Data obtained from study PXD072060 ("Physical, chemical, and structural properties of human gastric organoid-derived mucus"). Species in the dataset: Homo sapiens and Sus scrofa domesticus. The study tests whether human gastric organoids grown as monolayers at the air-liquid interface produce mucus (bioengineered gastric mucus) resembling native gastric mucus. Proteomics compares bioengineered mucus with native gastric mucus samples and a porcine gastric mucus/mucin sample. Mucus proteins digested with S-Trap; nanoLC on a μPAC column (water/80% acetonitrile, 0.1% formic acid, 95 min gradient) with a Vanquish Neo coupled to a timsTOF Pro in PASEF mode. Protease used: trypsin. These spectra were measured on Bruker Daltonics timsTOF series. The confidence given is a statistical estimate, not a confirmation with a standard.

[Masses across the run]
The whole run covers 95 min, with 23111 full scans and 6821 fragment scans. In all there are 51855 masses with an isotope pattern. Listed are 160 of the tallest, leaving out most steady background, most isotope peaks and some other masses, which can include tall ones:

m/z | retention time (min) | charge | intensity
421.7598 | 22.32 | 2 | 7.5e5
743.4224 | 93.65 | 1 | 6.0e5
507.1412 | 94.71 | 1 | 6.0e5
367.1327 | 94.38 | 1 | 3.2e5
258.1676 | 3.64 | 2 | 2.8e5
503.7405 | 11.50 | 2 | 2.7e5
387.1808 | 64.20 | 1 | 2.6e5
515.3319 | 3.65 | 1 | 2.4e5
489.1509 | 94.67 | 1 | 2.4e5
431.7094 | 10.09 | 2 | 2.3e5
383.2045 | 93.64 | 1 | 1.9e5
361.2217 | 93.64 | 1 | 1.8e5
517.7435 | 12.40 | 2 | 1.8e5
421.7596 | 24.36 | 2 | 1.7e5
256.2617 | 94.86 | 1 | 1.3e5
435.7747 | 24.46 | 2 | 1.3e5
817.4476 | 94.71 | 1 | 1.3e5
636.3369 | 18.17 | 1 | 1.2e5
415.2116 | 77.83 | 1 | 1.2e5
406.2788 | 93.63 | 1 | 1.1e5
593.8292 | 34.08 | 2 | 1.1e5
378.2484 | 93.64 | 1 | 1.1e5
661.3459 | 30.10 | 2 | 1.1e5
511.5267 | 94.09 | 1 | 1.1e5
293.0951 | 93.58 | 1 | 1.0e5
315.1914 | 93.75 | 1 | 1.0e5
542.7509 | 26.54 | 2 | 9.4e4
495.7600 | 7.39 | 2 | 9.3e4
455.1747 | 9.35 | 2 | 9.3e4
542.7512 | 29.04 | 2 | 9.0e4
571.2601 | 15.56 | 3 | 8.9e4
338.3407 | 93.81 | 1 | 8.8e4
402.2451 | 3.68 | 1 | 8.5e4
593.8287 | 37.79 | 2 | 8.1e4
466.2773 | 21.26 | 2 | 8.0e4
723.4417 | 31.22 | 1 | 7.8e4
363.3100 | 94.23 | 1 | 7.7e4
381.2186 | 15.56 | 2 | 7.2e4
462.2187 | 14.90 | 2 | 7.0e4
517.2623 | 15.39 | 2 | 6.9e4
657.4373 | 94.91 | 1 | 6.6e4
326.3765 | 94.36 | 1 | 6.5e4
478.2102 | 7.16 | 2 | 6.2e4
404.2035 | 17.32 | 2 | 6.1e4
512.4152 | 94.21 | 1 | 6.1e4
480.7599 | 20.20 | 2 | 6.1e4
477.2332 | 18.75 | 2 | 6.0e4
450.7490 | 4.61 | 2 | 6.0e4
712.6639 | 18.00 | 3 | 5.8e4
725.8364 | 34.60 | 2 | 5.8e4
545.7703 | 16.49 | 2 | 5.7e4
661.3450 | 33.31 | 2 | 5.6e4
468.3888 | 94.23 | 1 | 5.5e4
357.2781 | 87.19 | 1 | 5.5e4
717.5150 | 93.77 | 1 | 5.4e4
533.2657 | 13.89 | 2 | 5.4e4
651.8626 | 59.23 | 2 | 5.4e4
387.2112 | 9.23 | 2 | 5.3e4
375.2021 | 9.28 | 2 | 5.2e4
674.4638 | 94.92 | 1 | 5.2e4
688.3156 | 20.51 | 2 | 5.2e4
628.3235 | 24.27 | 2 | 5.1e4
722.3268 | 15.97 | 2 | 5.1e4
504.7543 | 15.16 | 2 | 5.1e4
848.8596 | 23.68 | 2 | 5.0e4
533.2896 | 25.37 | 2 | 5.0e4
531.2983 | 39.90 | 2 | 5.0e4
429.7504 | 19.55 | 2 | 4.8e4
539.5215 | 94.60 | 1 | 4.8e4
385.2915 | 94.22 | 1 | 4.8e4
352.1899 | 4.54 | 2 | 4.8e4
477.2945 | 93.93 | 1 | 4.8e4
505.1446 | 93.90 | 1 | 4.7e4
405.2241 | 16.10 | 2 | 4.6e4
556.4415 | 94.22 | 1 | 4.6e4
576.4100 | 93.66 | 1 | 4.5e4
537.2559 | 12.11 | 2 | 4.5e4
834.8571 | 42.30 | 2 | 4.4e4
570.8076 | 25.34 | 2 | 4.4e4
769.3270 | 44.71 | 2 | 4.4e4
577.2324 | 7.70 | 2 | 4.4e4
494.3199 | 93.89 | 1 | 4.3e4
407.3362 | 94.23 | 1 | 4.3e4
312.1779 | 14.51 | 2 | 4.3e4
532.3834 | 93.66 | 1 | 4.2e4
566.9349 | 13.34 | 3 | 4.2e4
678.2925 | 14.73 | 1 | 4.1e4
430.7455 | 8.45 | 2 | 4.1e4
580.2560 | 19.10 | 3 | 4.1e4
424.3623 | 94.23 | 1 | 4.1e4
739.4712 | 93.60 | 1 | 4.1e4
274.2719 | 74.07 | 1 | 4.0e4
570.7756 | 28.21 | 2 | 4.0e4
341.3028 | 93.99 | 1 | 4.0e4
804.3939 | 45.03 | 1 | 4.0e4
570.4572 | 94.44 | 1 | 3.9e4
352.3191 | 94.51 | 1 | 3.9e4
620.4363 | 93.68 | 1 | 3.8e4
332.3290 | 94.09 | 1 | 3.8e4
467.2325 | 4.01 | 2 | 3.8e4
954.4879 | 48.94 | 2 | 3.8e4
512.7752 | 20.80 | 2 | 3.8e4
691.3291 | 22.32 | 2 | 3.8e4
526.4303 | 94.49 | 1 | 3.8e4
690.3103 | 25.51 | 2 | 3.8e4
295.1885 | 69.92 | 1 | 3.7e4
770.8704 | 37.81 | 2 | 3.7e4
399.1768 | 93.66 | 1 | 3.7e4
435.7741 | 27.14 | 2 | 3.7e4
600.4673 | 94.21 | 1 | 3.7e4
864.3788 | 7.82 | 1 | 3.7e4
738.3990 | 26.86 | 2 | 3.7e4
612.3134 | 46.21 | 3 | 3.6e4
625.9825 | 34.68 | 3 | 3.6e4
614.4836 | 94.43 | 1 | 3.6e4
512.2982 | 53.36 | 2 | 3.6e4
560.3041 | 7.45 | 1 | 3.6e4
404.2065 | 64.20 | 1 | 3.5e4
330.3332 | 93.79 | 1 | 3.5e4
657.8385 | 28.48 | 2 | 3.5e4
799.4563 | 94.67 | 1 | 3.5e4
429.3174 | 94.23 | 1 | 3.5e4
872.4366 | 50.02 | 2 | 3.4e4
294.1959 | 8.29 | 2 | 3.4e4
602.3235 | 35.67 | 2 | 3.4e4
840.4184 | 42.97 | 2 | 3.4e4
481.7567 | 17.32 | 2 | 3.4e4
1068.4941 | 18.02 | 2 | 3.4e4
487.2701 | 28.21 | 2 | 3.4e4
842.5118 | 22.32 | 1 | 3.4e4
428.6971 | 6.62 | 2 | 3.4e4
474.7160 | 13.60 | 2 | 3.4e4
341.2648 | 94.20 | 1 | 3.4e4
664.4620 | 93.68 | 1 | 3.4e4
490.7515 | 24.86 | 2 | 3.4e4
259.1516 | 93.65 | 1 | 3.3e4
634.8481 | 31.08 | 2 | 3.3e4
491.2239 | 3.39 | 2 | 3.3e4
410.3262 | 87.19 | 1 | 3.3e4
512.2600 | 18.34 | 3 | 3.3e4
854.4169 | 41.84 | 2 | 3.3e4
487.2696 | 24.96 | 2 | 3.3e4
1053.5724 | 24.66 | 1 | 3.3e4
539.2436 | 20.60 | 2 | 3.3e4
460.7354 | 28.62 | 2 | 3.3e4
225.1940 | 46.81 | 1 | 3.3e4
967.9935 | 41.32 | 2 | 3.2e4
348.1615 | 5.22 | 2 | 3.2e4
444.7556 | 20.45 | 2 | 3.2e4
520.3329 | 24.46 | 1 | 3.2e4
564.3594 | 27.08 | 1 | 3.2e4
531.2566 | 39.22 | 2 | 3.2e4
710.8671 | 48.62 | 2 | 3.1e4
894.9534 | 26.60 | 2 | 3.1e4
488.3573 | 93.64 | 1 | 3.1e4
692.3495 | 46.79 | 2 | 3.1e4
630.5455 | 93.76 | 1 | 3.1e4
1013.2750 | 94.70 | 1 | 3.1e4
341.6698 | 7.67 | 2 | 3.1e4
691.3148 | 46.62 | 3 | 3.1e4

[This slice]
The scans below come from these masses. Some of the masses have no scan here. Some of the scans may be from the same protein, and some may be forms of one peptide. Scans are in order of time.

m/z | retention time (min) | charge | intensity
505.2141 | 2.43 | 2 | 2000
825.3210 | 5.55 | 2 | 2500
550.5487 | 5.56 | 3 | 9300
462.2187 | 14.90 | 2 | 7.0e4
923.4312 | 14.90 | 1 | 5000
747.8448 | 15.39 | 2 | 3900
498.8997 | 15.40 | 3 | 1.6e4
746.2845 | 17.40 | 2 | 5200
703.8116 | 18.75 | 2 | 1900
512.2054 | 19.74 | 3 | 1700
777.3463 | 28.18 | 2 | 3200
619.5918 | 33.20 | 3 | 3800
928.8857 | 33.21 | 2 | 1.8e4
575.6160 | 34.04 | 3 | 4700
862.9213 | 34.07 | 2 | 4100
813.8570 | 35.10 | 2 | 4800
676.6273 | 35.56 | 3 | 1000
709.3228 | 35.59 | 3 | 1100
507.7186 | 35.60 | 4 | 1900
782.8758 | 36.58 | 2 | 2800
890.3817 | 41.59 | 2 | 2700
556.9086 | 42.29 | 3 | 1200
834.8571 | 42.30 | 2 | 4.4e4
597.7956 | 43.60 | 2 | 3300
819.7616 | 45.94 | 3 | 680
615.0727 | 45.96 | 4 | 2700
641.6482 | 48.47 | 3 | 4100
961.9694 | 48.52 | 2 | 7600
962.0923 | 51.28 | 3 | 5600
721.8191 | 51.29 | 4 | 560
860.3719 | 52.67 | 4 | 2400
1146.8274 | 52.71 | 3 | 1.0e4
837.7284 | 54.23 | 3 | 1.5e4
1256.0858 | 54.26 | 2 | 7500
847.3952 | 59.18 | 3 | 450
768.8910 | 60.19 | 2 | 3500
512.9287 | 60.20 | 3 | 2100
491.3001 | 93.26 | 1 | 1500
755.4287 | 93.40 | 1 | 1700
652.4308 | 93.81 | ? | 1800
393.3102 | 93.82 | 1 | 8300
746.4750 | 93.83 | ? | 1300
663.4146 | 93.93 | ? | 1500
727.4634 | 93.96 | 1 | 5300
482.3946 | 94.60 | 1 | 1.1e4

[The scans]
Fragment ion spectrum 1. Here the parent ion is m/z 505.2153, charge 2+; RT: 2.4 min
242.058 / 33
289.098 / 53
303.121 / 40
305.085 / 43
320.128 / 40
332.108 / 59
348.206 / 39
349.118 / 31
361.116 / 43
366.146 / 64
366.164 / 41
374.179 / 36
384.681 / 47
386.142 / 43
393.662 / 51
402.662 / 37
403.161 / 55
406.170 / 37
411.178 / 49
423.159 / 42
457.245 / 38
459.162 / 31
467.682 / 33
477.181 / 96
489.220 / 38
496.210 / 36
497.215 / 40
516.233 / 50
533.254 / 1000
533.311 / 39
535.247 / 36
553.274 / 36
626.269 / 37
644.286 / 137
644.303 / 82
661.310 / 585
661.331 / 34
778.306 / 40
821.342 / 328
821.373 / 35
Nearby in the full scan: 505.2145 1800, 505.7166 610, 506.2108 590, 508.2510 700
Assignments: 533.254 -> y4, 661.310 -> y5 +Q, 821.342 -> y6 +C(cam), 411.178 -> y6(2+), 349.118 -> b3 +STC(cam), 477.181 -> b4 +Q, 516.233 -> y4-17, 644.286 -> y5-17, 402.662 -> y6-17(2+), 459.162 -> b4-18, 496.210 -> prec-18(2+), 289.098 -> internal C(cam)Q
Leading candidate: STC(cam)QPTC(cam)R [medium]

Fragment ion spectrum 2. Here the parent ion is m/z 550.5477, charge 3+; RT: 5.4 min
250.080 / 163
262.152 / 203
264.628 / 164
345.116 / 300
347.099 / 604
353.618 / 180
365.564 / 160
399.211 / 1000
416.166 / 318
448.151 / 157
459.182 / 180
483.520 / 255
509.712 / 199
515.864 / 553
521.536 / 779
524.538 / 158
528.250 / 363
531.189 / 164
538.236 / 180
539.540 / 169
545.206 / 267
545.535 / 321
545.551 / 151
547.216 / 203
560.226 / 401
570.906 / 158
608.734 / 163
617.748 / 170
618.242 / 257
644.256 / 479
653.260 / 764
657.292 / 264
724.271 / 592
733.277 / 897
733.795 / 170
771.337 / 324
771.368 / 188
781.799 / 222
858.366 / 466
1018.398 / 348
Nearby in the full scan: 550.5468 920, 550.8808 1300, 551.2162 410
Assignments: 262.152 -> y2 +SR, 399.211 -> y3 +H, 528.250 -> y4 +E, 264.628 -> y4(2+), 657.292 -> y5 +Q(deam), 771.337 -> y6 +N, 858.366 -> y7 +S, 1018.398 -> y8 +C(cam), 509.712 -> y8(2+), 560.226 -> y9(2+) +T, 617.748 -> y10(2+) +D, 653.260 -> y11(2+) +A, 733.277 -> y12(2+) +C(cam), 781.799 -> y13(2+) +P, 521.536 -> y13(3+), 416.166 -> b4, 531.189 -> b5 +D, 608.734 -> y10-18(2+), 644.256 -> y11-18(2+), 724.271 -> y12-18(2+), 347.099 -> internal C(cam)AD, 448.151 -> internal C(cam)ADT, 545.206 -> internal PC(cam)ADT
Leading candidate: SPC(cam)ADTC(cam)SNQ(deam)EHSR [fairly high]; alternatively SPC(cam)ADTC(cam)SN(deam)QEHSR [very low]

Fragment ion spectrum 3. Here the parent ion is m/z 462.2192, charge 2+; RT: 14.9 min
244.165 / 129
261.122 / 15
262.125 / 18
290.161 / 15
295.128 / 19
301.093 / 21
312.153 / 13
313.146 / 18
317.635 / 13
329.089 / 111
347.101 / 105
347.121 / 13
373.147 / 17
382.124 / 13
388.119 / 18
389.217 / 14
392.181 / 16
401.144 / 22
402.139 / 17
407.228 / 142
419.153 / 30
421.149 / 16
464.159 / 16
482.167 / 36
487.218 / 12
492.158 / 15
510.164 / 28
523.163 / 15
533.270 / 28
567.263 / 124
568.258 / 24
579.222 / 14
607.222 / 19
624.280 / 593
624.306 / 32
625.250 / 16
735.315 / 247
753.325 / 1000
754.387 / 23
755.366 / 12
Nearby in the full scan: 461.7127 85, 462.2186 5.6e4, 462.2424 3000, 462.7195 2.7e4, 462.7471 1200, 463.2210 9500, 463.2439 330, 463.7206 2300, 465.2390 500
Assignments: 244.165 -> y2 +PK, 407.228 -> y3 +Y, 567.263 -> y4 +C(cam), 624.280 -> y5 +G, 753.325 -> y6 +E, 389.217 -> y3-18, 735.315 -> y6-18, 261.122 -> internal YP, 329.089 -> internal EGC(cam)-18, 347.101 -> internal EGC(cam), 510.164 -> internal EGC(cam)Y
Leading candidate: GLEGC(cam)YPK [high]

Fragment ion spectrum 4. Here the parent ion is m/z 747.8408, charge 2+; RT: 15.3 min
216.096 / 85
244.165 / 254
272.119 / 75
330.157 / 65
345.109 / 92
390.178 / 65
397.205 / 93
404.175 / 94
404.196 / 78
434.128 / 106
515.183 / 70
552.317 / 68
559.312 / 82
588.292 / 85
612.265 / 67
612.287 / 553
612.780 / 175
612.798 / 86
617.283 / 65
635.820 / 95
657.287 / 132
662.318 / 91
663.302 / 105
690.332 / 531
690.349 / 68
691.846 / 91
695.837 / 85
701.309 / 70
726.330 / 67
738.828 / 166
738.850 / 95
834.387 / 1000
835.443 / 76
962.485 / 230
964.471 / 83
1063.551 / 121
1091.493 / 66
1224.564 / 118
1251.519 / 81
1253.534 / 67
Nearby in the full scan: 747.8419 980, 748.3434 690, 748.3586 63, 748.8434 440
Assignments: 244.165 -> y2 +PK, 404.196 -> y3 +C(cam), 834.387 -> y7, 962.485 -> y8 +K, 612.287 -> y10(2+) +C(cam)T, 690.332 -> y12(2+) +GV, 272.119 -> b3 +DGV, 1091.493 -> b10, 1251.519 -> b11 +C(cam), 588.292 -> y5-18, 515.183 -> b5-18, 738.828 -> prec-18(2+), 390.178 -> internal C(cam)TK
Leading candidate: DGVC(cam)TKPMTTC(cam)PK [high]

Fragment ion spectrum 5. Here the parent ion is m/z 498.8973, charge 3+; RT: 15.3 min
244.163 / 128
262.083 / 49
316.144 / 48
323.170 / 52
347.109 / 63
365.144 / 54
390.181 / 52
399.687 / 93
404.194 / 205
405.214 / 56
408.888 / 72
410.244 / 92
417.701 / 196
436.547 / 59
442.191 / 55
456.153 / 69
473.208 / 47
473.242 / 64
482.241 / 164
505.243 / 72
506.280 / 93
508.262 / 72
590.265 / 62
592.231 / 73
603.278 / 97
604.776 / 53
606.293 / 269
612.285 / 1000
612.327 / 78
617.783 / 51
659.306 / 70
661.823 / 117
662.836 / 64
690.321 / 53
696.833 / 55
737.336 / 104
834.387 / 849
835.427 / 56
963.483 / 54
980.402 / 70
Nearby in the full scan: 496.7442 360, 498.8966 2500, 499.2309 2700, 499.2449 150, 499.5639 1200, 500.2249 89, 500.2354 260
Same neutral mass as scan 4, in a different charge state and at about the same time. Recurring here: that scan's y2, y3, y7, y10(2+) and y12(2+).
Assignments: 244.163 -> y2 +PK, 404.194 -> y3 +C(cam), 505.243 -> y4 +T, 606.293 -> y5 +T, 737.336 -> y6 +M, 834.387 -> y7 +P, 417.701 -> y7(2+), 612.285 -> y10(2+) +C(cam)TK, 661.823 -> y11(2+) +V, 690.321 -> y12(2+) +G, 603.278 -> y10-18(2+), 390.181 -> internal C(cam)TK
Leading candidate: DGVC(cam)TKPMTTC(cam)PK [high]

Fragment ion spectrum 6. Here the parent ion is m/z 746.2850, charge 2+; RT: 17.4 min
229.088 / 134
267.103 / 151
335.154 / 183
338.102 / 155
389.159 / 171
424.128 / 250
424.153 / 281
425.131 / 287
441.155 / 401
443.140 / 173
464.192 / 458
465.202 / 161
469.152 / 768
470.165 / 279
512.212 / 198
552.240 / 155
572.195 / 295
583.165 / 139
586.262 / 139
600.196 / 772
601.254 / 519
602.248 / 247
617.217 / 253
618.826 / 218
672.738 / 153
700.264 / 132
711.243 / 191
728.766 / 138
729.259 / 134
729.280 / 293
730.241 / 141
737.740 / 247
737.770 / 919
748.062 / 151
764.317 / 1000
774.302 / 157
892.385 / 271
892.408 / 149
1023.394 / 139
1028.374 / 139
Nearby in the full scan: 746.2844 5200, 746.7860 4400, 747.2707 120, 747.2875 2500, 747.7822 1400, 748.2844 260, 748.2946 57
Assignments: 335.154 -> y2 +C(cam)R, 464.192 -> y3 +E, 601.254 -> y4 +H, 764.317 -> y5 +Y, 892.385 -> y6 +Q, 512.212 -> y7(2+) +M, 469.152 -> b4, 600.196 -> b5 +M, 1028.374 -> b8 +QYH, 583.165 -> b5-17, 441.155 -> a4, 572.195 -> a5, 737.770 -> prec-17(2+)
Leading candidate: C(cam)PN(-nh3)NMQYHEC(cam)R [very low]; alternatively C(cam)PNN(-nh3)MQYHEC(cam)R [very low]

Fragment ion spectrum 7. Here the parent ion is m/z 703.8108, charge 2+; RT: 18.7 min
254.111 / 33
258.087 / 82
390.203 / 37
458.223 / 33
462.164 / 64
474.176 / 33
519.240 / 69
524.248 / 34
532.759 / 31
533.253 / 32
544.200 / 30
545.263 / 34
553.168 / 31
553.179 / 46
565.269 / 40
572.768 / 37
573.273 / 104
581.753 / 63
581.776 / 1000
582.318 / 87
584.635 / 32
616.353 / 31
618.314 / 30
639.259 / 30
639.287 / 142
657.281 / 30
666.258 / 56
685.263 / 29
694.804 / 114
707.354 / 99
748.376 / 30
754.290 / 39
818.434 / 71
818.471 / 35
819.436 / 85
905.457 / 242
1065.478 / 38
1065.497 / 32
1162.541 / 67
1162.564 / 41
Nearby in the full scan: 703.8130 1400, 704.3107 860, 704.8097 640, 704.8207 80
Assignments: 390.203 -> y3 +NEK, 519.240 -> y4 +E, 618.314 -> y5 +V, 818.434 -> y7 +LS, 905.457 -> y8 +S, 1065.497 -> y9 +C(cam), 533.253 -> y9(2+), 1162.541 -> y10 +P, 581.776 -> y10(2+), 639.287 -> y11(2+) +D, 524.248 -> y9-18(2+), 572.768 -> y10-18(2+), 573.273 -> y10-17(2+), 694.804 -> prec-18(2+)
Leading candidate: EDPC(cam)SLSVENEK [high]

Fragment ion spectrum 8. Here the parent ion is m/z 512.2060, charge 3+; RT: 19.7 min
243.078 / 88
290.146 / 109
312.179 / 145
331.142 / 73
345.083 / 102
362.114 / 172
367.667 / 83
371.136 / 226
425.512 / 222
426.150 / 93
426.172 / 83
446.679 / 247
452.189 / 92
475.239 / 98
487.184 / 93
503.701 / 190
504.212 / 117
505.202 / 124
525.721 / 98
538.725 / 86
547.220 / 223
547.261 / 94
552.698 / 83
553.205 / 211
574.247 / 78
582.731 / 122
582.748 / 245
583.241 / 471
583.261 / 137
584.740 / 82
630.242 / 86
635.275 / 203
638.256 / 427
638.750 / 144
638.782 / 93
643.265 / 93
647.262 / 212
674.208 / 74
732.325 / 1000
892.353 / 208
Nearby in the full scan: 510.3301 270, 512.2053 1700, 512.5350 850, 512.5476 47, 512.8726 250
Assignments: 312.179 -> y2 +HR, 475.239 -> y3 +Y, 635.275 -> y4 +C(cam), 732.325 -> y5 +P, 892.353 -> y6 +C(cam), 446.679 -> y6(2+), 503.701 -> y7(2+) +N, 547.220 -> y8(2+) +S, 582.731 -> y9(2+) +A, 243.078 -> b2 +C(pyrocam)V, 371.136 -> b3 +Q, 638.256 -> y10-17(2+), 362.114 -> internal SNC(cam)
Leading candidate: C(pyrocam)VQASNC(cam)PC(cam)YHR [medium]

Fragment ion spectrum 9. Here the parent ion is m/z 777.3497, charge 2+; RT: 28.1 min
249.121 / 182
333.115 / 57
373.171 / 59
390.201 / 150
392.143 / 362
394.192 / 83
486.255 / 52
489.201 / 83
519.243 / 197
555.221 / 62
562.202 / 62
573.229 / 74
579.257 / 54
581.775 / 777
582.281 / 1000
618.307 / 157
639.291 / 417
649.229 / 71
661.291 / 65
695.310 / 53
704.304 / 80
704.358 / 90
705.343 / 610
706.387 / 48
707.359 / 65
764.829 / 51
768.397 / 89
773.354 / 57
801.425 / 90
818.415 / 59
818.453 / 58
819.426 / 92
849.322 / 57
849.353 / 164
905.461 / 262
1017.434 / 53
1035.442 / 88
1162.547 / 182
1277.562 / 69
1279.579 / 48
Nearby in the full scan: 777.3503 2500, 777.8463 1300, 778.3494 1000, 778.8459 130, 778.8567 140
Compared with scan 7, this peptide measures about 147.08 Da heavier. Recurring here: scan 7's y3, y4, y5, y7, y8, y10, y10(2+) and y11(2+).
Assignments: 390.201 -> y3 +NEK, 519.243 -> y4 +E, 618.307 -> y5 +V, 705.343 -> y6 +S, 818.415 -> y7 +L, 905.461 -> y8 +S, 1162.547 -> y10 +PC(cam), 581.775 -> y10(2+), 1277.562 -> y11 +D, 639.291 -> y11(2+), 392.143 -> b3 +FED, 489.201 -> b4 +P, 649.229 -> b5 +C(cam), 849.353 -> b7 +SL, 1035.442 -> b9 +SV, 373.171 -> y3-17, 1017.434 -> b9-18, 249.121 -> a2, 582.281 -> y10(2+) 13C
Leading candidate: FEDPC(cam)SLSVENEK [high]

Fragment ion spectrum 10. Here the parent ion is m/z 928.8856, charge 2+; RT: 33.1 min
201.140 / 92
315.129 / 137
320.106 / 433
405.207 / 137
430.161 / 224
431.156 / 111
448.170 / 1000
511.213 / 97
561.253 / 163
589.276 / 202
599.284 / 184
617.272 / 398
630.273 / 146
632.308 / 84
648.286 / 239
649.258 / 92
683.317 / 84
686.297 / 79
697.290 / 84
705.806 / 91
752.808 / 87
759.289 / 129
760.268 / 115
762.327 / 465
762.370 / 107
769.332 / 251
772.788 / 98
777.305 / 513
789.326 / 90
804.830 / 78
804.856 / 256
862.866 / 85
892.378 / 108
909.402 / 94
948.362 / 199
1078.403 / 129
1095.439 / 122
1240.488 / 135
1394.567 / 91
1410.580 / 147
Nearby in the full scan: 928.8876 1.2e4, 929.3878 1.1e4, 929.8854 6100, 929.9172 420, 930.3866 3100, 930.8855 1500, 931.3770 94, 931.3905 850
Assignments: 320.106 -> y3 +ADD, 448.170 -> y4 +Q, 561.253 -> y5 +I, 648.286 -> y6 +S, 762.327 -> y7 +N, 909.402 -> y8 +F, 1240.488 -> y11 +C(cam)GN, 1410.580 -> y13 +GL, 617.272 -> b6, 777.305 -> b7 +C(cam), 948.362 -> b9 +GN, 1095.439 -> b10 +F, 430.161 -> y4-18, 630.273 -> y6-18, 892.378 -> y8-17, 759.289 -> b7-18, 760.268 -> b7-17, 1078.403 -> b10-17, 589.276 -> a6, 315.129 -> internal QAD
Leading candidate: GQTC(cam)GLC(cam)GNFNSIQADD [high]

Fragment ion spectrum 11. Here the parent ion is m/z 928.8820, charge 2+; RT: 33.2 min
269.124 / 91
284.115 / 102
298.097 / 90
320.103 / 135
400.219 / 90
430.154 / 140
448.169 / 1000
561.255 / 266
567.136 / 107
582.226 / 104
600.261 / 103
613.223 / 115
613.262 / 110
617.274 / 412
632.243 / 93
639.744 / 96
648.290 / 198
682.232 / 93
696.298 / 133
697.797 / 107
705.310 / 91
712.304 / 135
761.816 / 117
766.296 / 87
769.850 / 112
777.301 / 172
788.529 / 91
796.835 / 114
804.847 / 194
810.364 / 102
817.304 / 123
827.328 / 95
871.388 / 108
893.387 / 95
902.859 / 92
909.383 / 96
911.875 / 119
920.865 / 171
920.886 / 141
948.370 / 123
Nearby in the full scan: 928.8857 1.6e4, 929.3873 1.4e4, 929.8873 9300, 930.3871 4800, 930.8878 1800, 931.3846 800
Same precursor as scan 10 and at about the same time. Recurring here: that scan's b6, b7, b9, y3, y4, y5, y6 and y8.
Assignments: 320.103 -> y3 +ADD, 448.169 -> y4 +Q, 561.255 -> y5 +I, 648.290 -> y6 +S, 909.383 -> y8 +FN, 617.274 -> b6, 777.301 -> b7 +C(cam), 948.370 -> b9 +GN, 430.154 -> y4-18, 269.124 -> b3-18, 817.304 -> b8-17, 400.219 -> internal SIQA
Leading candidate: GQTC(cam)GLC(cam)GNFNSIQADD [fairly high]

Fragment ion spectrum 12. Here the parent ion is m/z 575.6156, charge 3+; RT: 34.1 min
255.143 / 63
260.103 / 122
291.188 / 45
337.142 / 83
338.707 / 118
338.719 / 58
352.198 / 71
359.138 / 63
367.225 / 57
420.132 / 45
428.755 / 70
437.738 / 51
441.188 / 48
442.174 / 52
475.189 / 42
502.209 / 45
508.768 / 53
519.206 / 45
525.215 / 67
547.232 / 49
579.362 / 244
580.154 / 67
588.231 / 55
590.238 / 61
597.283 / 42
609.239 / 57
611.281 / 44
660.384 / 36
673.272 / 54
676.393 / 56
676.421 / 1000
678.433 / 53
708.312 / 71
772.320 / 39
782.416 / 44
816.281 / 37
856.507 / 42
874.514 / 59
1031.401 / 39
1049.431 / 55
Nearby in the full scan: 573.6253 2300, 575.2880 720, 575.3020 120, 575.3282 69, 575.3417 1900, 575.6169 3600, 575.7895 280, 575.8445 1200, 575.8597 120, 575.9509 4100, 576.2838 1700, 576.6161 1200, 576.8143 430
Assignments: 579.362 -> y5, 676.421 -> y6 +P, 338.707 -> y6(2+), 874.514 -> y8 +PT, 260.103 -> b2 +MQ, 420.132 -> b3 +C(cam), 519.206 -> b4 +V, 590.238 -> b5 +A, 1049.431 -> b9, 255.143 -> y2-17, 352.198 -> y3-17, 856.507 -> y8-18, 428.755 -> y8-18(2+), 508.768 -> y9-18(2+), 673.272 -> b6-18, 1031.401 -> b9-18, 359.138 -> internal TC(cam)P
Leading candidate: MQC(cam)VATC(cam)PTPPLPPR [high]

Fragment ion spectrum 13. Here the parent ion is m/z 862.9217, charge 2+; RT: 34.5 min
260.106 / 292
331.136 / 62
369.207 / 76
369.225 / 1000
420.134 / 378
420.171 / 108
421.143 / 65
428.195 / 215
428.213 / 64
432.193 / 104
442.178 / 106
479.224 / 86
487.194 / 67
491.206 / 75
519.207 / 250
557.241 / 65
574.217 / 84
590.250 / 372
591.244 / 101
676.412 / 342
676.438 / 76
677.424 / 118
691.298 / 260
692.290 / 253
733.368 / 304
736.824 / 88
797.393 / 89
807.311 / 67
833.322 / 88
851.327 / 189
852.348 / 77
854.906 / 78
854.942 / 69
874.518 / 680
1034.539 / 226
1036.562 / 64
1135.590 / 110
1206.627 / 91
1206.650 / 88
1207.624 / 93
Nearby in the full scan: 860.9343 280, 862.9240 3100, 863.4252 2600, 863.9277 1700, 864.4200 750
Same neutral mass as scan 12, in a different charge state and at about the same time. Recurring here: scan 12's b2, b3, b4, b5, y6 and y8.
Assignments: 369.225 -> y3 +PPR, 676.412 -> y6 +PPL, 874.518 -> y8 +PT, 1034.539 -> y9 +C(cam), 1135.590 -> y10 +T, 1206.627 -> y11 +A, 733.368 -> y13(2+) +C(cam)V, 797.393 -> y14(2+) +Q, 260.106 -> b2 +MQ, 420.134 -> b3 +C(cam), 519.207 -> b4 +V, 590.250 -> b5 +A, 691.298 -> b6 +T, 851.327 -> b7 +C(cam), 833.322 -> b7-18, 432.193 -> internal C(cam)VAT, 1207.624 -> y11 13C
Leading candidate: MQC(cam)VATC(cam)PTPPLPPR [high]

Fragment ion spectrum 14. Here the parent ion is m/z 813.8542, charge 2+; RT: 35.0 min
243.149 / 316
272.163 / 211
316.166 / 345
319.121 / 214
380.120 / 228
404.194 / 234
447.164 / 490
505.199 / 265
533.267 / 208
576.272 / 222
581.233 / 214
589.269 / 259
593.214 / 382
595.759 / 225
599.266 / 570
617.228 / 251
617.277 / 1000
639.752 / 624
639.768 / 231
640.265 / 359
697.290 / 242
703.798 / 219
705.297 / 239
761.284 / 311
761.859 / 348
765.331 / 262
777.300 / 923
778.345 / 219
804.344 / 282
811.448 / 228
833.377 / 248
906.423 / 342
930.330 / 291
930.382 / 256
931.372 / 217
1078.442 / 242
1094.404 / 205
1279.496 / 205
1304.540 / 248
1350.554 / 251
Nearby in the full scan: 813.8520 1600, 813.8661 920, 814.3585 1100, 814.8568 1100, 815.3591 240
Assignments: 447.164 -> b4, 617.277 -> b6 +GL, 777.300 -> b7 +C(cam), 833.377 -> y8-17, 599.266 -> b6-18, 1279.496 -> b12-17
Leading candidate: GQTC(cam)GLC(cam)GNFNSIQA [low]

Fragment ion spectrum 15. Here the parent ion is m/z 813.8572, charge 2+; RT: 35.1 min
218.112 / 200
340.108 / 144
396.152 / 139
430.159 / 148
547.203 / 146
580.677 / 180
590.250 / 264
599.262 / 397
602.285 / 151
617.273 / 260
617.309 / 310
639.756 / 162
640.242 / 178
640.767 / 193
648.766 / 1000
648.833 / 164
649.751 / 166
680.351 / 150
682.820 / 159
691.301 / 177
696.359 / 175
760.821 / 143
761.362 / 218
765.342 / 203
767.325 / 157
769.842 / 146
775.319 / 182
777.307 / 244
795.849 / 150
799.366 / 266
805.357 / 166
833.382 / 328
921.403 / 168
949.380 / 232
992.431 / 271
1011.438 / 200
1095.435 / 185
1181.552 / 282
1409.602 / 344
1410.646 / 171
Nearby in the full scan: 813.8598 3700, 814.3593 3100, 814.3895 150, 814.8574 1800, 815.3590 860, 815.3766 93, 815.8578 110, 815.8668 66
Relative to scan 11, the neutral mass is about 230.05 Da lighter. Recurring here: scan 11's b6 and b7. Moved by the same mass: that scan's y4 to 218.112 (y2 here).
Assignments: 218.112 -> y2 +QA, 617.273 -> b6, 777.307 -> b7 +C(cam), 1095.435 -> b10 +GNF, 1409.602 -> b13 +NSI, 833.382 -> y8-17, 992.431 -> y9-18, 599.262 -> b6-18
Leading candidate: GQTC(cam)GLC(cam)GNFNSIQA [medium]

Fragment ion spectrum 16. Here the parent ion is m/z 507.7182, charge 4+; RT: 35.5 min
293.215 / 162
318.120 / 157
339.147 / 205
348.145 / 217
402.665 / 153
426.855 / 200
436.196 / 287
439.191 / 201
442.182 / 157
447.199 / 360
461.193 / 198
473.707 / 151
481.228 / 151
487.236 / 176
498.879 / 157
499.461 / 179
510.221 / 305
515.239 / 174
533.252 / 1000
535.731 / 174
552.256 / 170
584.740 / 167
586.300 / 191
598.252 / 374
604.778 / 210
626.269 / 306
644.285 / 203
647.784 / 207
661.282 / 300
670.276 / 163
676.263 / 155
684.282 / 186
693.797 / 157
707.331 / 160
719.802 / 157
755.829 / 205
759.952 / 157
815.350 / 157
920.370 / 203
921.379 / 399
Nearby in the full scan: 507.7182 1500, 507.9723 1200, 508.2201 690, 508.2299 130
Assignments: 436.196 -> y3 +TC(cam)R, 533.252 -> y4 +P, 920.370 -> b7, 510.221 -> b8(2+) +V, 684.282 -> b11(2+) +STC(cam), 318.120 -> y2-17, 515.239 -> y4-18, 644.285 -> y5-17, 402.665 -> y6-17(2+)
Leading candidate: SMTYHYHVSTC(cam)QPTC(cam)R [fairly high]

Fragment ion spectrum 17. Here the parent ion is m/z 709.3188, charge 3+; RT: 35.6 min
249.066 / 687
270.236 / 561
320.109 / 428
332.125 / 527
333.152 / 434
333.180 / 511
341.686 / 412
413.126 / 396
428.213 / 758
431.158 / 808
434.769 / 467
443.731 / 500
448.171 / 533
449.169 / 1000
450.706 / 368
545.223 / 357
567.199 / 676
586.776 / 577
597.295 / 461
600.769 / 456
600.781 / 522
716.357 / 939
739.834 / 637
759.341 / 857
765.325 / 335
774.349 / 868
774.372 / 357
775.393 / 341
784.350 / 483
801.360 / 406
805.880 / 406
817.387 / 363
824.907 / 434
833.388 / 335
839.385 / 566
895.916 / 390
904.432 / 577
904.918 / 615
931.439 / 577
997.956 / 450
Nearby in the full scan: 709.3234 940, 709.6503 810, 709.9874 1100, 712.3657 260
Assignments: 320.109 -> y3 +ADD, 448.171 -> y4 +Q, 716.357 -> b6, 443.731 -> b8(2+) +GL, 739.834 -> b13(2+), 600.769 -> b11-17(2+), 774.349 -> b14-18(2+), 428.213 -> internal IQAD
Leading candidate: LRGQTC(cam)GLC(cam)GNFNSIQADD [medium]

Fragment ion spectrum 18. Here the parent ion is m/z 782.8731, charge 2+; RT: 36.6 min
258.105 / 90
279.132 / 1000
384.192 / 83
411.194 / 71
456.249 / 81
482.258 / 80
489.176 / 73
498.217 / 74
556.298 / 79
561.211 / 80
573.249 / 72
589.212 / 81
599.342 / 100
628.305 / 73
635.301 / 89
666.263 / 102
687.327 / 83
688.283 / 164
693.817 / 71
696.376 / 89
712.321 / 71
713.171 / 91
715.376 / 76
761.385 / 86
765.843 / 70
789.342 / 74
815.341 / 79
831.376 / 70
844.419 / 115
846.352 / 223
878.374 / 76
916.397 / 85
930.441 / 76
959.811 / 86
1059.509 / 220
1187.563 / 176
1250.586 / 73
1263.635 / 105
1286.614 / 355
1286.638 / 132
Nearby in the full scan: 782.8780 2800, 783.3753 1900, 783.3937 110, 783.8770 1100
Assignments: 279.132 -> y2 +PY, 635.301 -> y5 +QEV, 599.342 -> b6, 930.441 -> b9 +DES, 1187.563 -> b11 +QE, 1286.614 -> b12 +V
Leading candidate: VEVIGTDESQEVPY [medium]

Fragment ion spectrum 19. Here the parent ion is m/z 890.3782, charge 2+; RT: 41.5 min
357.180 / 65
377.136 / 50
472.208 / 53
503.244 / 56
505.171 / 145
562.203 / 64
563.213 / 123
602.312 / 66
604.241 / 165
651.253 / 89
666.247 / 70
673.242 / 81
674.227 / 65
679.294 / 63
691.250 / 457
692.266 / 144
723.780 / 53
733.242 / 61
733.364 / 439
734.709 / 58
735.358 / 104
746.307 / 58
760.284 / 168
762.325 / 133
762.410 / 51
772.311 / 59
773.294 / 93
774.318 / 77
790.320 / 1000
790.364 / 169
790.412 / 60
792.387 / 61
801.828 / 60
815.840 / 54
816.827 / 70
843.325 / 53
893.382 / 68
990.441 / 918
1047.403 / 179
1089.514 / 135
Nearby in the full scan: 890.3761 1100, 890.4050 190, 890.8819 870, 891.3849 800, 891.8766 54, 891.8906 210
Assignments: 733.364 -> y7, 893.382 -> y8 +C(cam), 990.441 -> y9 +P, 1089.514 -> y10 +V, 562.203 -> b4, 691.250 -> b5 +E, 790.320 -> b6 +V, 1047.403 -> b8 +PC(cam), 673.242 -> b5-18, 674.227 -> b5-17, 772.311 -> b6-18, 773.294 -> b6-17, 762.325 -> a6, 357.180 -> internal QEV, 505.171 -> internal SC(cam)QE
Leading candidate: WSC(cam)QEVPC(cam)PGTC(cam)SVL [fairly high]

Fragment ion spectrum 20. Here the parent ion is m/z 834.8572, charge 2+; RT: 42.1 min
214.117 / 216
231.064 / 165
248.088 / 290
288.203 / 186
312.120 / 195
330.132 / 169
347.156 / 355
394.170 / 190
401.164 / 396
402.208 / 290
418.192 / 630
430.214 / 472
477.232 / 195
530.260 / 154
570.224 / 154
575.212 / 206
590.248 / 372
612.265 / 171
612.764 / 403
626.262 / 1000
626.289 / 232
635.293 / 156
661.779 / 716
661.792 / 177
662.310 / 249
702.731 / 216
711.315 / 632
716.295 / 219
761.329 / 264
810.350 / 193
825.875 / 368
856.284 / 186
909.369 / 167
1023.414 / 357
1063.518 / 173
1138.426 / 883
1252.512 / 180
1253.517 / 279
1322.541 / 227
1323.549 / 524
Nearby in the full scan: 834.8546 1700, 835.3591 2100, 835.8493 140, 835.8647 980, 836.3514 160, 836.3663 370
Assignments: 248.088 -> y2 +ND, 347.156 -> y3 +V, 418.192 -> y4 +A, 761.329 -> y7 +DDI, 430.214 -> b4, 590.248 -> b5 +C(cam), 1023.414 -> b9, 1138.426 -> b10 +D, 1322.541 -> b12 +IA, 231.064 -> y2-17, 330.132 -> y3-17, 401.164 -> y4-17
Leading candidate: VC(cam)GLC(cam)GNFDDIAVND [high]

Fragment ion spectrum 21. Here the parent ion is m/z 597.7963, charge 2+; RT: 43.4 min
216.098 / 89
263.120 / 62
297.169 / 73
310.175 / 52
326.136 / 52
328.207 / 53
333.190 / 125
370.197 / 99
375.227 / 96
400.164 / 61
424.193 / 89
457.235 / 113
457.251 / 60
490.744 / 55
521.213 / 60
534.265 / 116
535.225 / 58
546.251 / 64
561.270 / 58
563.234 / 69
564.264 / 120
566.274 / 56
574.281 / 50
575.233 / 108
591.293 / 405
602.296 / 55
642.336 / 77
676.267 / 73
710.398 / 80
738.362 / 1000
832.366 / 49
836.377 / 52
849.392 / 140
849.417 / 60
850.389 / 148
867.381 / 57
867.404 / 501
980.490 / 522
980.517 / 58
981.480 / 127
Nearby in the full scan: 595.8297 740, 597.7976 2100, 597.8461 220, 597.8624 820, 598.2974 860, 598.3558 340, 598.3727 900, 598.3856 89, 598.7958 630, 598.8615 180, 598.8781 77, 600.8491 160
Assignments: 333.190 -> y2 +WK, 534.265 -> y4 +NS, 591.293 -> y5 +G, 738.362 -> y6 +F, 867.404 -> y7 +E, 980.490 -> y8 +L, 490.744 -> y8(2+), 457.235 -> b4, 849.392 -> y7-18, 850.389 -> y7-17, 310.175 -> b3-18
Leading candidate: DVLEFGNSWK [high]

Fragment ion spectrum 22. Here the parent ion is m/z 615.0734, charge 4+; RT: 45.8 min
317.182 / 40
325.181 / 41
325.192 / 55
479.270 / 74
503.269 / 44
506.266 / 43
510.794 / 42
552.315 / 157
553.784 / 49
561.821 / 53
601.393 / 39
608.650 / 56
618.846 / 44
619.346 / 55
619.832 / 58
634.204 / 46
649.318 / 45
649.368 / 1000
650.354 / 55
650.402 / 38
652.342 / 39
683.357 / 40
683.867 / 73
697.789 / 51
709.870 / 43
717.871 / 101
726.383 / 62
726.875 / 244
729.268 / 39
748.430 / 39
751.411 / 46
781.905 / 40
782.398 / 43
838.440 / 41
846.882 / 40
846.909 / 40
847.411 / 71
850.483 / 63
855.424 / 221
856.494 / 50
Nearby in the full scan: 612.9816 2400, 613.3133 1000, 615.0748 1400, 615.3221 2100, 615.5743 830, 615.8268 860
Assignments: 552.315 -> y4, 649.368 -> y5 +P, 325.192 -> y5(2+), 748.430 -> y6 +V, 503.269 -> y8(2+) +QE, 751.411 -> b7, 850.483 -> b8 +V, 510.794 -> b10(2+) +IG, 683.357 -> b13(2+) +TDE, 726.875 -> b14(2+) +S, 855.424 -> b16(2+) +QE, 506.266 -> b5-17, 717.871 -> b14-18(2+), 781.905 -> b15-18(2+), 782.398 -> b15-17(2+), 846.909 -> b16-17(2+), 847.411 -> b16-17(2+) 13C
Leading candidate: LSHGKVEVIGTDESQEVPYTIR [fairly high]

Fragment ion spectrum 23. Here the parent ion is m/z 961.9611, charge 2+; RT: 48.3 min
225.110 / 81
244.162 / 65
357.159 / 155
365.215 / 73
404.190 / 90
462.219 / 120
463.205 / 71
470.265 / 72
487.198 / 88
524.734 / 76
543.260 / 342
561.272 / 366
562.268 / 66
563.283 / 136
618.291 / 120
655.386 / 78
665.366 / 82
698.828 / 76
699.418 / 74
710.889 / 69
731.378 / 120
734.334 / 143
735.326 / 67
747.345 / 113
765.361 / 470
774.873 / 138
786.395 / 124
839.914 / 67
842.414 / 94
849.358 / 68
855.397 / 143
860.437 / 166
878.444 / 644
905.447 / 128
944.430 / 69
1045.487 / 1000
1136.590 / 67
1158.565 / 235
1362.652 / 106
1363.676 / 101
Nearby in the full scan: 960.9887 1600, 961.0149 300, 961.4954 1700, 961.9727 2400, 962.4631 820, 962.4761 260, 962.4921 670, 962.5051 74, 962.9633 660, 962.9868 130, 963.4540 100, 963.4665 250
Assignments: 244.162 -> y2 +PK, 404.190 -> y3 +C(cam), 734.334 -> y6 +GC(cam)I, 849.358 -> y7 +D, 1045.487 -> y9 +PV, 1158.565 -> y10 +I, 1362.652 -> y12 +GF, 774.873 -> y14(2+) +SV, 561.272 -> b5, 618.291 -> b6 +G, 765.361 -> b7 +F, 878.444 -> b8 +I, 357.159 -> b3-18, 543.260 -> b5-18, 747.345 -> b7-18, 860.437 -> b8-18
Leading candidate: ITC(cam)SVGFIPVDGC(cam)IC(cam)PK [high]

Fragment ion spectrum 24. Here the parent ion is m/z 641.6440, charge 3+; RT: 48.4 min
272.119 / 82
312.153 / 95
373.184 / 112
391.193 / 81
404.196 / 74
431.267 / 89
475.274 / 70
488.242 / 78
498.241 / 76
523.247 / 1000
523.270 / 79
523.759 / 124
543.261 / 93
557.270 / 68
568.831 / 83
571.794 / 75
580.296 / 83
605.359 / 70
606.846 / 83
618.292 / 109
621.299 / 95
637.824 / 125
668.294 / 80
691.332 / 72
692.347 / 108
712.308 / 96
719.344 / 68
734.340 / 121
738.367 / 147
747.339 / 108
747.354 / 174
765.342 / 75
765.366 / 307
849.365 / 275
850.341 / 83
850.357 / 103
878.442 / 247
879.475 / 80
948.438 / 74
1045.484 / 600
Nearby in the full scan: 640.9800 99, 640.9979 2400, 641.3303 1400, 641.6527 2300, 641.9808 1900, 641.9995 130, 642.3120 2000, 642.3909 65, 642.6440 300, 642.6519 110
The same neutral mass as scan 23, in a different charge state and at about the same time. The peaks in common include scan 23's b6, b7, b8, y3, y6, y7 and y9.
Assignments: 404.196 -> y3 +C(cam)PK, 734.340 -> y6 +GC(cam)I, 849.365 -> y7 +D, 948.438 -> y8 +V, 1045.484 -> y9 +P, 523.247 -> y9(2+), 618.292 -> b6, 765.366 -> b7 +F, 878.442 -> b8 +I, 543.261 -> b5-18, 747.354 -> b7-18
Leading candidate: ITC(cam)SVGFIPVDGC(cam)IC(cam)PK [fairly high]

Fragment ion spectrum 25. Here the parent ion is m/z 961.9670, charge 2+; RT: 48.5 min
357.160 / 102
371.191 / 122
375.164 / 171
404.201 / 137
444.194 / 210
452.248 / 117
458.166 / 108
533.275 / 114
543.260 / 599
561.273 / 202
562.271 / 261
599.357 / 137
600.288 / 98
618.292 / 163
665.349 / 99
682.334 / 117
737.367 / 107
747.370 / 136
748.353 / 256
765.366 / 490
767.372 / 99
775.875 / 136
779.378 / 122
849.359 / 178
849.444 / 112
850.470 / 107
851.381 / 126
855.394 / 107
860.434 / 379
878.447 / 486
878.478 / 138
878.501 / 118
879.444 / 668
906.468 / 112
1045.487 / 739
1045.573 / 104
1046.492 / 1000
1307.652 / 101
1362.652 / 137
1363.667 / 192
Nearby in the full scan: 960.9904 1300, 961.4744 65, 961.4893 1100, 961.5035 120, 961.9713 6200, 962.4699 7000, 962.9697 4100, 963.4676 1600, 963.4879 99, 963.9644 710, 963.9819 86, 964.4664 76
The same neutral mass as scan 24, in a different charge state and at about the same time. Shared peaks include scan 24's b6, b7, b8, y3, y7 and y9.
Assignments: 404.201 -> y3 +C(cam)PK, 849.359 -> y7, 1045.487 -> y9 +PV, 1362.652 -> y12 +GFI, 375.164 -> b3 +ITC(cam), 561.273 -> b5 +SV, 618.292 -> b6 +G, 765.366 -> b7 +F, 878.447 -> b8 +I, 357.160 -> b3-18, 444.194 -> b4-18, 543.260 -> b5-18, 600.288 -> b6-18, 860.434 -> b8-18, 533.275 -> a5, 737.367 -> a7, 1363.667 -> y12 13C
Leading candidate: ITC(cam)SVGFIPVDGC(cam)IC(cam)PK [fairly high]

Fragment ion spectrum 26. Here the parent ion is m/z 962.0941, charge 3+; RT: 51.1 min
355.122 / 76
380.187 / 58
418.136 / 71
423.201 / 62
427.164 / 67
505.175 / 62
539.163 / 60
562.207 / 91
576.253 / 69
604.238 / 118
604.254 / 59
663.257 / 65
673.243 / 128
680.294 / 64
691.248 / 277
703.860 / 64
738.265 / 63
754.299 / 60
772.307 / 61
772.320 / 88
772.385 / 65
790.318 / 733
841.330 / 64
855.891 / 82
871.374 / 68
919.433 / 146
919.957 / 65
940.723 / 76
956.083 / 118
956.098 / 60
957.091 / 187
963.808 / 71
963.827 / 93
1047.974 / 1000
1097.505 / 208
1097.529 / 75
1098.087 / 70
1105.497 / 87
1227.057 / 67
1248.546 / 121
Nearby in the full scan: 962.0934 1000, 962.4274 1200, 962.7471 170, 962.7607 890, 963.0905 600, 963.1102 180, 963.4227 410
Compared with scan 19, the neutral mass is about 1104.52 Da heavier. Recurring here: scan 19's b4, b5 and b6.
Assignments: 919.433 -> y18(2+), 1047.974 -> y20(2+) +PC(cam), 1097.505 -> y21(2+) +V, 562.207 -> b4, 691.248 -> b5 +E, 790.318 -> b6 +V, 1105.497 -> y11-18, 673.243 -> b5-18, 772.307 -> b6-18, 663.257 -> a5, 956.083 -> prec-18(3+), 418.136 -> internal C(cam)QE
Leading candidate: WSC(cam)QEVPC(cam)PGTC(cam)SVLGGAHFSTFDGK [low]

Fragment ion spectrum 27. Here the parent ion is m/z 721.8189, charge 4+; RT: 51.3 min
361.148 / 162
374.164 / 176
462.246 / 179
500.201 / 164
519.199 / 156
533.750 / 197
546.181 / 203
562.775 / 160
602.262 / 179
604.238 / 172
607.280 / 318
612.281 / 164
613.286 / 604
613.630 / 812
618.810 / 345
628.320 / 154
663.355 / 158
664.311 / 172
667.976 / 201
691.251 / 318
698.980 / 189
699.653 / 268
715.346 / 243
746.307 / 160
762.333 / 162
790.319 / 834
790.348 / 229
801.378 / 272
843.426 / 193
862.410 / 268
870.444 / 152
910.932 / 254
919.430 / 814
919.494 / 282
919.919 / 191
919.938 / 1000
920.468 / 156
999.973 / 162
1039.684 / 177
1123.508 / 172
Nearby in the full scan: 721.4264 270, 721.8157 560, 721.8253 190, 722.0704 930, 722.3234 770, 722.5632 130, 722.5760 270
Assignments: 801.378 -> y7, 533.750 -> y10(2+) +GAH, 1123.508 -> y11 +G, 618.810 -> y12(2+) +L, 919.430 -> y18(2+), 613.286 -> y18(3+), 698.980 -> y20(3+) +PC(cam), 691.251 -> b5, 790.319 -> b6 +V, 602.262 -> internal PGTC(cam)SV, 919.938 -> y18(2+) 13C
Leading candidate: WSC(cam)QEVPC(cam)PGTC(cam)SVLGGAHFSTFDGK [fairly high]

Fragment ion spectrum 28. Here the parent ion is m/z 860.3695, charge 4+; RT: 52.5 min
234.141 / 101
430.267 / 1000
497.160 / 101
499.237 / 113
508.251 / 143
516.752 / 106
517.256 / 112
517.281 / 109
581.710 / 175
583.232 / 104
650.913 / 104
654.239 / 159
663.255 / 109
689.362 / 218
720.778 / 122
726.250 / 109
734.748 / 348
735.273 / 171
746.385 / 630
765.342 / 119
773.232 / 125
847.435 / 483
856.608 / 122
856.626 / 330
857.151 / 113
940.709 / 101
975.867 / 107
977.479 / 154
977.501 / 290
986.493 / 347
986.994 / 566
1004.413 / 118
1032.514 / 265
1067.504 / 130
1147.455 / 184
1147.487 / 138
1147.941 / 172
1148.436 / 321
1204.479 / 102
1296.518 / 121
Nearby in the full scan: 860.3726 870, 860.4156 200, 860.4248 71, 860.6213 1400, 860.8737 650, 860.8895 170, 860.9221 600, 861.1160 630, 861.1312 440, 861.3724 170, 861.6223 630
Assignments: 234.141 -> y2 +SK, 430.267 -> y4 +PV, 689.362 -> y6 +C(cam)V, 746.385 -> y7 +G, 847.435 -> y8 +T, 1032.514 -> y10 +GQ, 516.752 -> y10(2+), 986.493 -> y19(2+), 773.232 -> b6, 654.239 -> b11(2+), 975.867 -> b17(2+), 1147.455 -> b20(2+) +LDD, 1296.518 -> b23(2+) +IGQ, 508.251 -> y10-17(2+), 977.479 -> y19-18(2+), 517.256 -> y10(2+) 13C, 986.994 -> y19(2+) 13C
Leading candidate: AC(cam)EDHC(cam)VAGC(cam)FC(cam)PEGTVLDDIGQTGC(cam)VPVSK [fairly high]

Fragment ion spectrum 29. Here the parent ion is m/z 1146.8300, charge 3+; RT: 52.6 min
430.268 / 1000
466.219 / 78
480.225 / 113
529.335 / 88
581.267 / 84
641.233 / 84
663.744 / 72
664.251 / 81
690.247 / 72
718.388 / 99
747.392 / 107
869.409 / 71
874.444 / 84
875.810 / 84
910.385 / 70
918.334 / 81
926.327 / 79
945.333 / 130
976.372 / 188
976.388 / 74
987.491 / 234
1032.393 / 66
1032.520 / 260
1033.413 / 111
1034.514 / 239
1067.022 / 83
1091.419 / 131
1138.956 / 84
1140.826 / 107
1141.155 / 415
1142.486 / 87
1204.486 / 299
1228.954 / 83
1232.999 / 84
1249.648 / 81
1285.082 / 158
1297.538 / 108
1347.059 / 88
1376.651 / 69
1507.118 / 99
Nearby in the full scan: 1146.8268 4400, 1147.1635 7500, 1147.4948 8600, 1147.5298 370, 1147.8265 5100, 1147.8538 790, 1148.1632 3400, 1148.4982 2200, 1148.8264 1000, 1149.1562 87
Assignments: 430.268 -> y4, 529.335 -> y5 +V, 1032.520 -> y10, 875.810 -> b15(2+), 926.327 -> b16(2+) +T, 1032.393 -> b18(2+) +VL, 1347.059 -> b24(2+), 1140.826 -> prec-18(3+), 1141.155 -> prec-17(3+)
Leading candidate: AC(cam)EDHC(cam)VAGC(cam)FC(cam)PEGTVLDDIGQTGC(cam)VPVSK [low]

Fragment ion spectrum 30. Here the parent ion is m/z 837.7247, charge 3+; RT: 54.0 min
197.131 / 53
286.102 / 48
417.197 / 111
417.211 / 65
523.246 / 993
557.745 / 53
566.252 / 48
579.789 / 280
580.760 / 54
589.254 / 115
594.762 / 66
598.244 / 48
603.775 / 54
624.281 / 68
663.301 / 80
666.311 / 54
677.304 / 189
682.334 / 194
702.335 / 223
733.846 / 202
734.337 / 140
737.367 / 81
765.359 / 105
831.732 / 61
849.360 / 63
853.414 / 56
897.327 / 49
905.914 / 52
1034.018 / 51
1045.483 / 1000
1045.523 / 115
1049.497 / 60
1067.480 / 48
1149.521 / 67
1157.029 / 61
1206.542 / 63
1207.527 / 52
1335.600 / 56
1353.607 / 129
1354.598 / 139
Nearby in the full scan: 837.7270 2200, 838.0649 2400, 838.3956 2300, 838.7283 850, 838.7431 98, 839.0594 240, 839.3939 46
Against scan 25, the neutral mass is about 588.23 Da heavier. Recurring here: scan 25's y7 and y9. Shifted by that mass: scan 25's b5 to 1149.521 (b11 here), b6 to 1206.542 (b12 here), b7 to 1353.607 (b13 here).
Assignments: 677.304 -> y5, 734.337 -> y6 +G, 849.360 -> y7 +D, 1045.483 -> y9 +PV, 523.246 -> y9(2+), 579.789 -> y10(2+) +I, 417.197 -> b4, 589.254 -> b6 +GD, 702.335 -> b7 +I, 1149.521 -> b11, 1206.542 -> b12 +G, 1353.607 -> b13 +F, 1335.600 -> b13-18, 831.732 -> prec-18(3+), 197.131 -> internal PV
Leading candidate: SLSEGDITC(cam)SVGFIPVDGC(cam)IC(cam)PK [fairly high]

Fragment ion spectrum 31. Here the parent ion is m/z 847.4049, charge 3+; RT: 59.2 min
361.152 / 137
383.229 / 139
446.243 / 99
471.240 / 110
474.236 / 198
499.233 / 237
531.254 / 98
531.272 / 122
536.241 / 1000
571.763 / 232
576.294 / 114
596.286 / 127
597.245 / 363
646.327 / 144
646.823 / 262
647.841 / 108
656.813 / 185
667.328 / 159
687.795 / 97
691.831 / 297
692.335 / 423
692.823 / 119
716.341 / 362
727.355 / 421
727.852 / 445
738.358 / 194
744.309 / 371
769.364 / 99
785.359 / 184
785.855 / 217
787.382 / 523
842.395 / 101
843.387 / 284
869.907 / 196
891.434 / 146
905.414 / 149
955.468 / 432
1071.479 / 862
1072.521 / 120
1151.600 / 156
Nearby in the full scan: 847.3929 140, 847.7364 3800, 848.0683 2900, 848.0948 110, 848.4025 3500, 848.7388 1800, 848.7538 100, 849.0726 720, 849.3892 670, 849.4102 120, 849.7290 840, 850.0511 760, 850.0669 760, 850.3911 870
Assignments: 597.245 -> y4, 744.309 -> y5 +F, 843.387 -> y6 +V, 361.152 -> b3 +LSC(cam), 474.236 -> b4 +I, 531.254 -> b5 +G, 716.341 -> b7 +GQ, 787.382 -> b8 +A, 955.468 -> b10 +PA, 1151.600 -> b12 +PV, 769.364 -> b8-18, 446.243 -> a4, 499.233 -> internal PVC(cam)AA, 596.286 -> internal PAPVC(cam)A
Leading candidate: LSC(cam)IGGQAPAPVC(cam)AAPM(ox)VFFDC(cam)R [medium]; alternatively LSC(cam)IGGQAPAP(ox)VC(cam)AAPMVFFDC(cam)R [very low]; alternatively LSC(cam)IGGQAP(ox)APVC(cam)AAPMVFFDC(cam)R [very low]

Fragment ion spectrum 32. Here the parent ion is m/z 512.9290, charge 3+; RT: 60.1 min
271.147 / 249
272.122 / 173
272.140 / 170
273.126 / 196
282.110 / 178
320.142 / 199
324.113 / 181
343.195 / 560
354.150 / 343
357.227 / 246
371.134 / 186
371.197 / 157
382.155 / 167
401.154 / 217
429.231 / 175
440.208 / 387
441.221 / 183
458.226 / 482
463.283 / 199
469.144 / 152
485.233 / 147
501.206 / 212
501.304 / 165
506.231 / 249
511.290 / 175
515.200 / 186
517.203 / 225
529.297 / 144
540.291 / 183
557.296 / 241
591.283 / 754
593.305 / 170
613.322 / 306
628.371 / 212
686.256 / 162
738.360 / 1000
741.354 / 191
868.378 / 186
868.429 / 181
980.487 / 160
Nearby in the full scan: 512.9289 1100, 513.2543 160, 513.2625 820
Assignments: 738.360 -> y6, 980.487 -> y8 +LE, 343.195 -> b4, 458.226 -> b5 +D, 557.296 -> b6 +V, 529.297 -> a6, 371.197 -> internal VVGD
Leading candidate: SVVGDVLEFGNSWK [fairly high]

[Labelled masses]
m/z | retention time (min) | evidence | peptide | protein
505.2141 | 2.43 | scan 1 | STC(cam)QPTC(cam)R (uncertain) | MUC5AC, if the peptide is right
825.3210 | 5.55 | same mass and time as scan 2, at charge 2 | SPC(cam)ADTC(cam)SNQ(deam)EHSR (site uncertain) | MUC5AC
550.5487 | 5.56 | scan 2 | SPC(cam)ADTC(cam)SNQ(deam)EHSR (site uncertain) | MUC5AC
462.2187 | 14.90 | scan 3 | GLEGC(cam)YPK | MUC5AC (or a close relative)
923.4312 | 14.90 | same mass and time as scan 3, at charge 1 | GLEGC(cam)YPK | MUC5AC (or a close relative)
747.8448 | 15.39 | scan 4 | DGVC(cam)TKPMTTC(cam)PK | MUC5AC
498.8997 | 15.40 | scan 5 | DGVC(cam)TKPMTTC(cam)PK | MUC5AC
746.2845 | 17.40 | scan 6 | C(cam)PN(-nh3)NMQYHEC(cam)R (only a guess) | MUC5AC, if the peptide is right
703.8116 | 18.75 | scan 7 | EDPC(cam)SLSVENEK | MUC5AC
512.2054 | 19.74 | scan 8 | C(pyrocam)VQASNC(cam)PC(cam)YHR (uncertain) | MUC5AC, if the peptide is right
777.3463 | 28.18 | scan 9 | FEDPC(cam)SLSVENEK | MUC5AC
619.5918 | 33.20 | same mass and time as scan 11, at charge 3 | GQTC(cam)GLC(cam)GNFNSIQADD | MUC5AC
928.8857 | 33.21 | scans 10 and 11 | GQTC(cam)GLC(cam)GNFNSIQADD | MUC5AC
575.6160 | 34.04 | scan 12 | MQC(cam)VATC(cam)PTPPLPPR | MUC5AC
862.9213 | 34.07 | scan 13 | MQC(cam)VATC(cam)PTPPLPPR | MUC5AC
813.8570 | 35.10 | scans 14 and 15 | GQTC(cam)GLC(cam)GNFNSIQA (uncertain) | MUC5AC, if the peptide is right
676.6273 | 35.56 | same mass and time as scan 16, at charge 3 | SMTYHYHVSTC(cam)QPTC(cam)R | MUC5AC
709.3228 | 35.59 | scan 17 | LRGQTC(cam)GLC(cam)GNFNSIQADD (uncertain) | MUC5AC, if the peptide is right
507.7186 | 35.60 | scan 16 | SMTYHYHVSTC(cam)QPTC(cam)R | MUC5AC
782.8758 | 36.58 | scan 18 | VEVIGTDESQEVPY (uncertain) | MUC5AC, if the peptide is right
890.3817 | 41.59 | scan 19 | WSC(cam)QEVPC(cam)PGTC(cam)SVL | MUC5AC
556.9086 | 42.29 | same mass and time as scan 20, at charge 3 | VC(cam)GLC(cam)GNFDDIAVND | MUC5AC
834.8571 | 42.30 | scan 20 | VC(cam)GLC(cam)GNFDDIAVND | MUC5AC
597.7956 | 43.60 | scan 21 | DVLEFGNSWK | MUC5AC
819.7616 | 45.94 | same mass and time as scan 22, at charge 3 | LSHGKVEVIGTDESQEVPYTIR | MUC5AC
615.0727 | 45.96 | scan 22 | LSHGKVEVIGTDESQEVPYTIR | MUC5AC
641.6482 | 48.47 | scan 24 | ITC(cam)SVGFIPVDGC(cam)IC(cam)PK | MUC5AC
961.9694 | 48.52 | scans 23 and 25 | ITC(cam)SVGFIPVDGC(cam)IC(cam)PK | MUC5AC
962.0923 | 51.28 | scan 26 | WSC(cam)QEVPC(cam)PGTC(cam)SVLGGAHFSTFDGK (uncertain) | MUC5AC, if the peptide is right
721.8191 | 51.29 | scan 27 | WSC(cam)QEVPC(cam)PGTC(cam)SVLGGAHFSTFDGK | MUC5AC
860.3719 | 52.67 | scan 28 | AC(cam)EDHC(cam)VAGC(cam)FC(cam)PEGTVLDDIGQTGC(cam)VPVSK | MUC5AC
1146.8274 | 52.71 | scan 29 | AC(cam)EDHC(cam)VAGC(cam)FC(cam)PEGTVLDDIGQTGC(cam)VPVSK (uncertain) | MUC5AC, if the peptide is right
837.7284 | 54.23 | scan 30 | SLSEGDITC(cam)SVGFIPVDGC(cam)IC(cam)PK | MUC5AC
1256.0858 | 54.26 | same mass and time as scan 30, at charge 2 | SLSEGDITC(cam)SVGFIPVDGC(cam)IC(cam)PK | MUC5AC
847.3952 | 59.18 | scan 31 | LSC(cam)IGGQAPAPVC(cam)AAPM(ox)VFFDC(cam)R (site uncertain) | MUC5AC
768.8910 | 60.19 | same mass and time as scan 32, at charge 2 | SVVGDVLEFGNSWK | MUC5AC
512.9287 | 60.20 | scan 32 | SVVGDVLEFGNSWK | MUC5AC
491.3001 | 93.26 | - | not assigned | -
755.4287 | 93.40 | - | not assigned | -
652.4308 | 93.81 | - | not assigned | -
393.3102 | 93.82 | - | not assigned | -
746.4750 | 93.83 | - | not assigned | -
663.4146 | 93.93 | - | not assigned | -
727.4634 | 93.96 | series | probably a PEG-type polymer or detergent, one of a series 44.026 Da apart in neutral mass | -
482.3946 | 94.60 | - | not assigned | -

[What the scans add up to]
- Scans 2, 3, 4, 5, 7, 9, 10, 11, 12, 13, 16, 19, 20, 21, 22, 23, 24, 25, 27, 28, 30, 31 and 32: 18 peptides of Mucin-5AC (MUC5AC, P98088). These scans cover residues 349-393, 423-448, 565-581, 613-625, 694-745, 790-812, 975-996, 1032-1046, 1053-1066, 1202-1209 and 1222-1236 of its 5654 residues. 1 of the peptides could also come from a close relative. Scans 1, 6, 8, 14, 15, 17, 18, 26 and 29 may belong here too.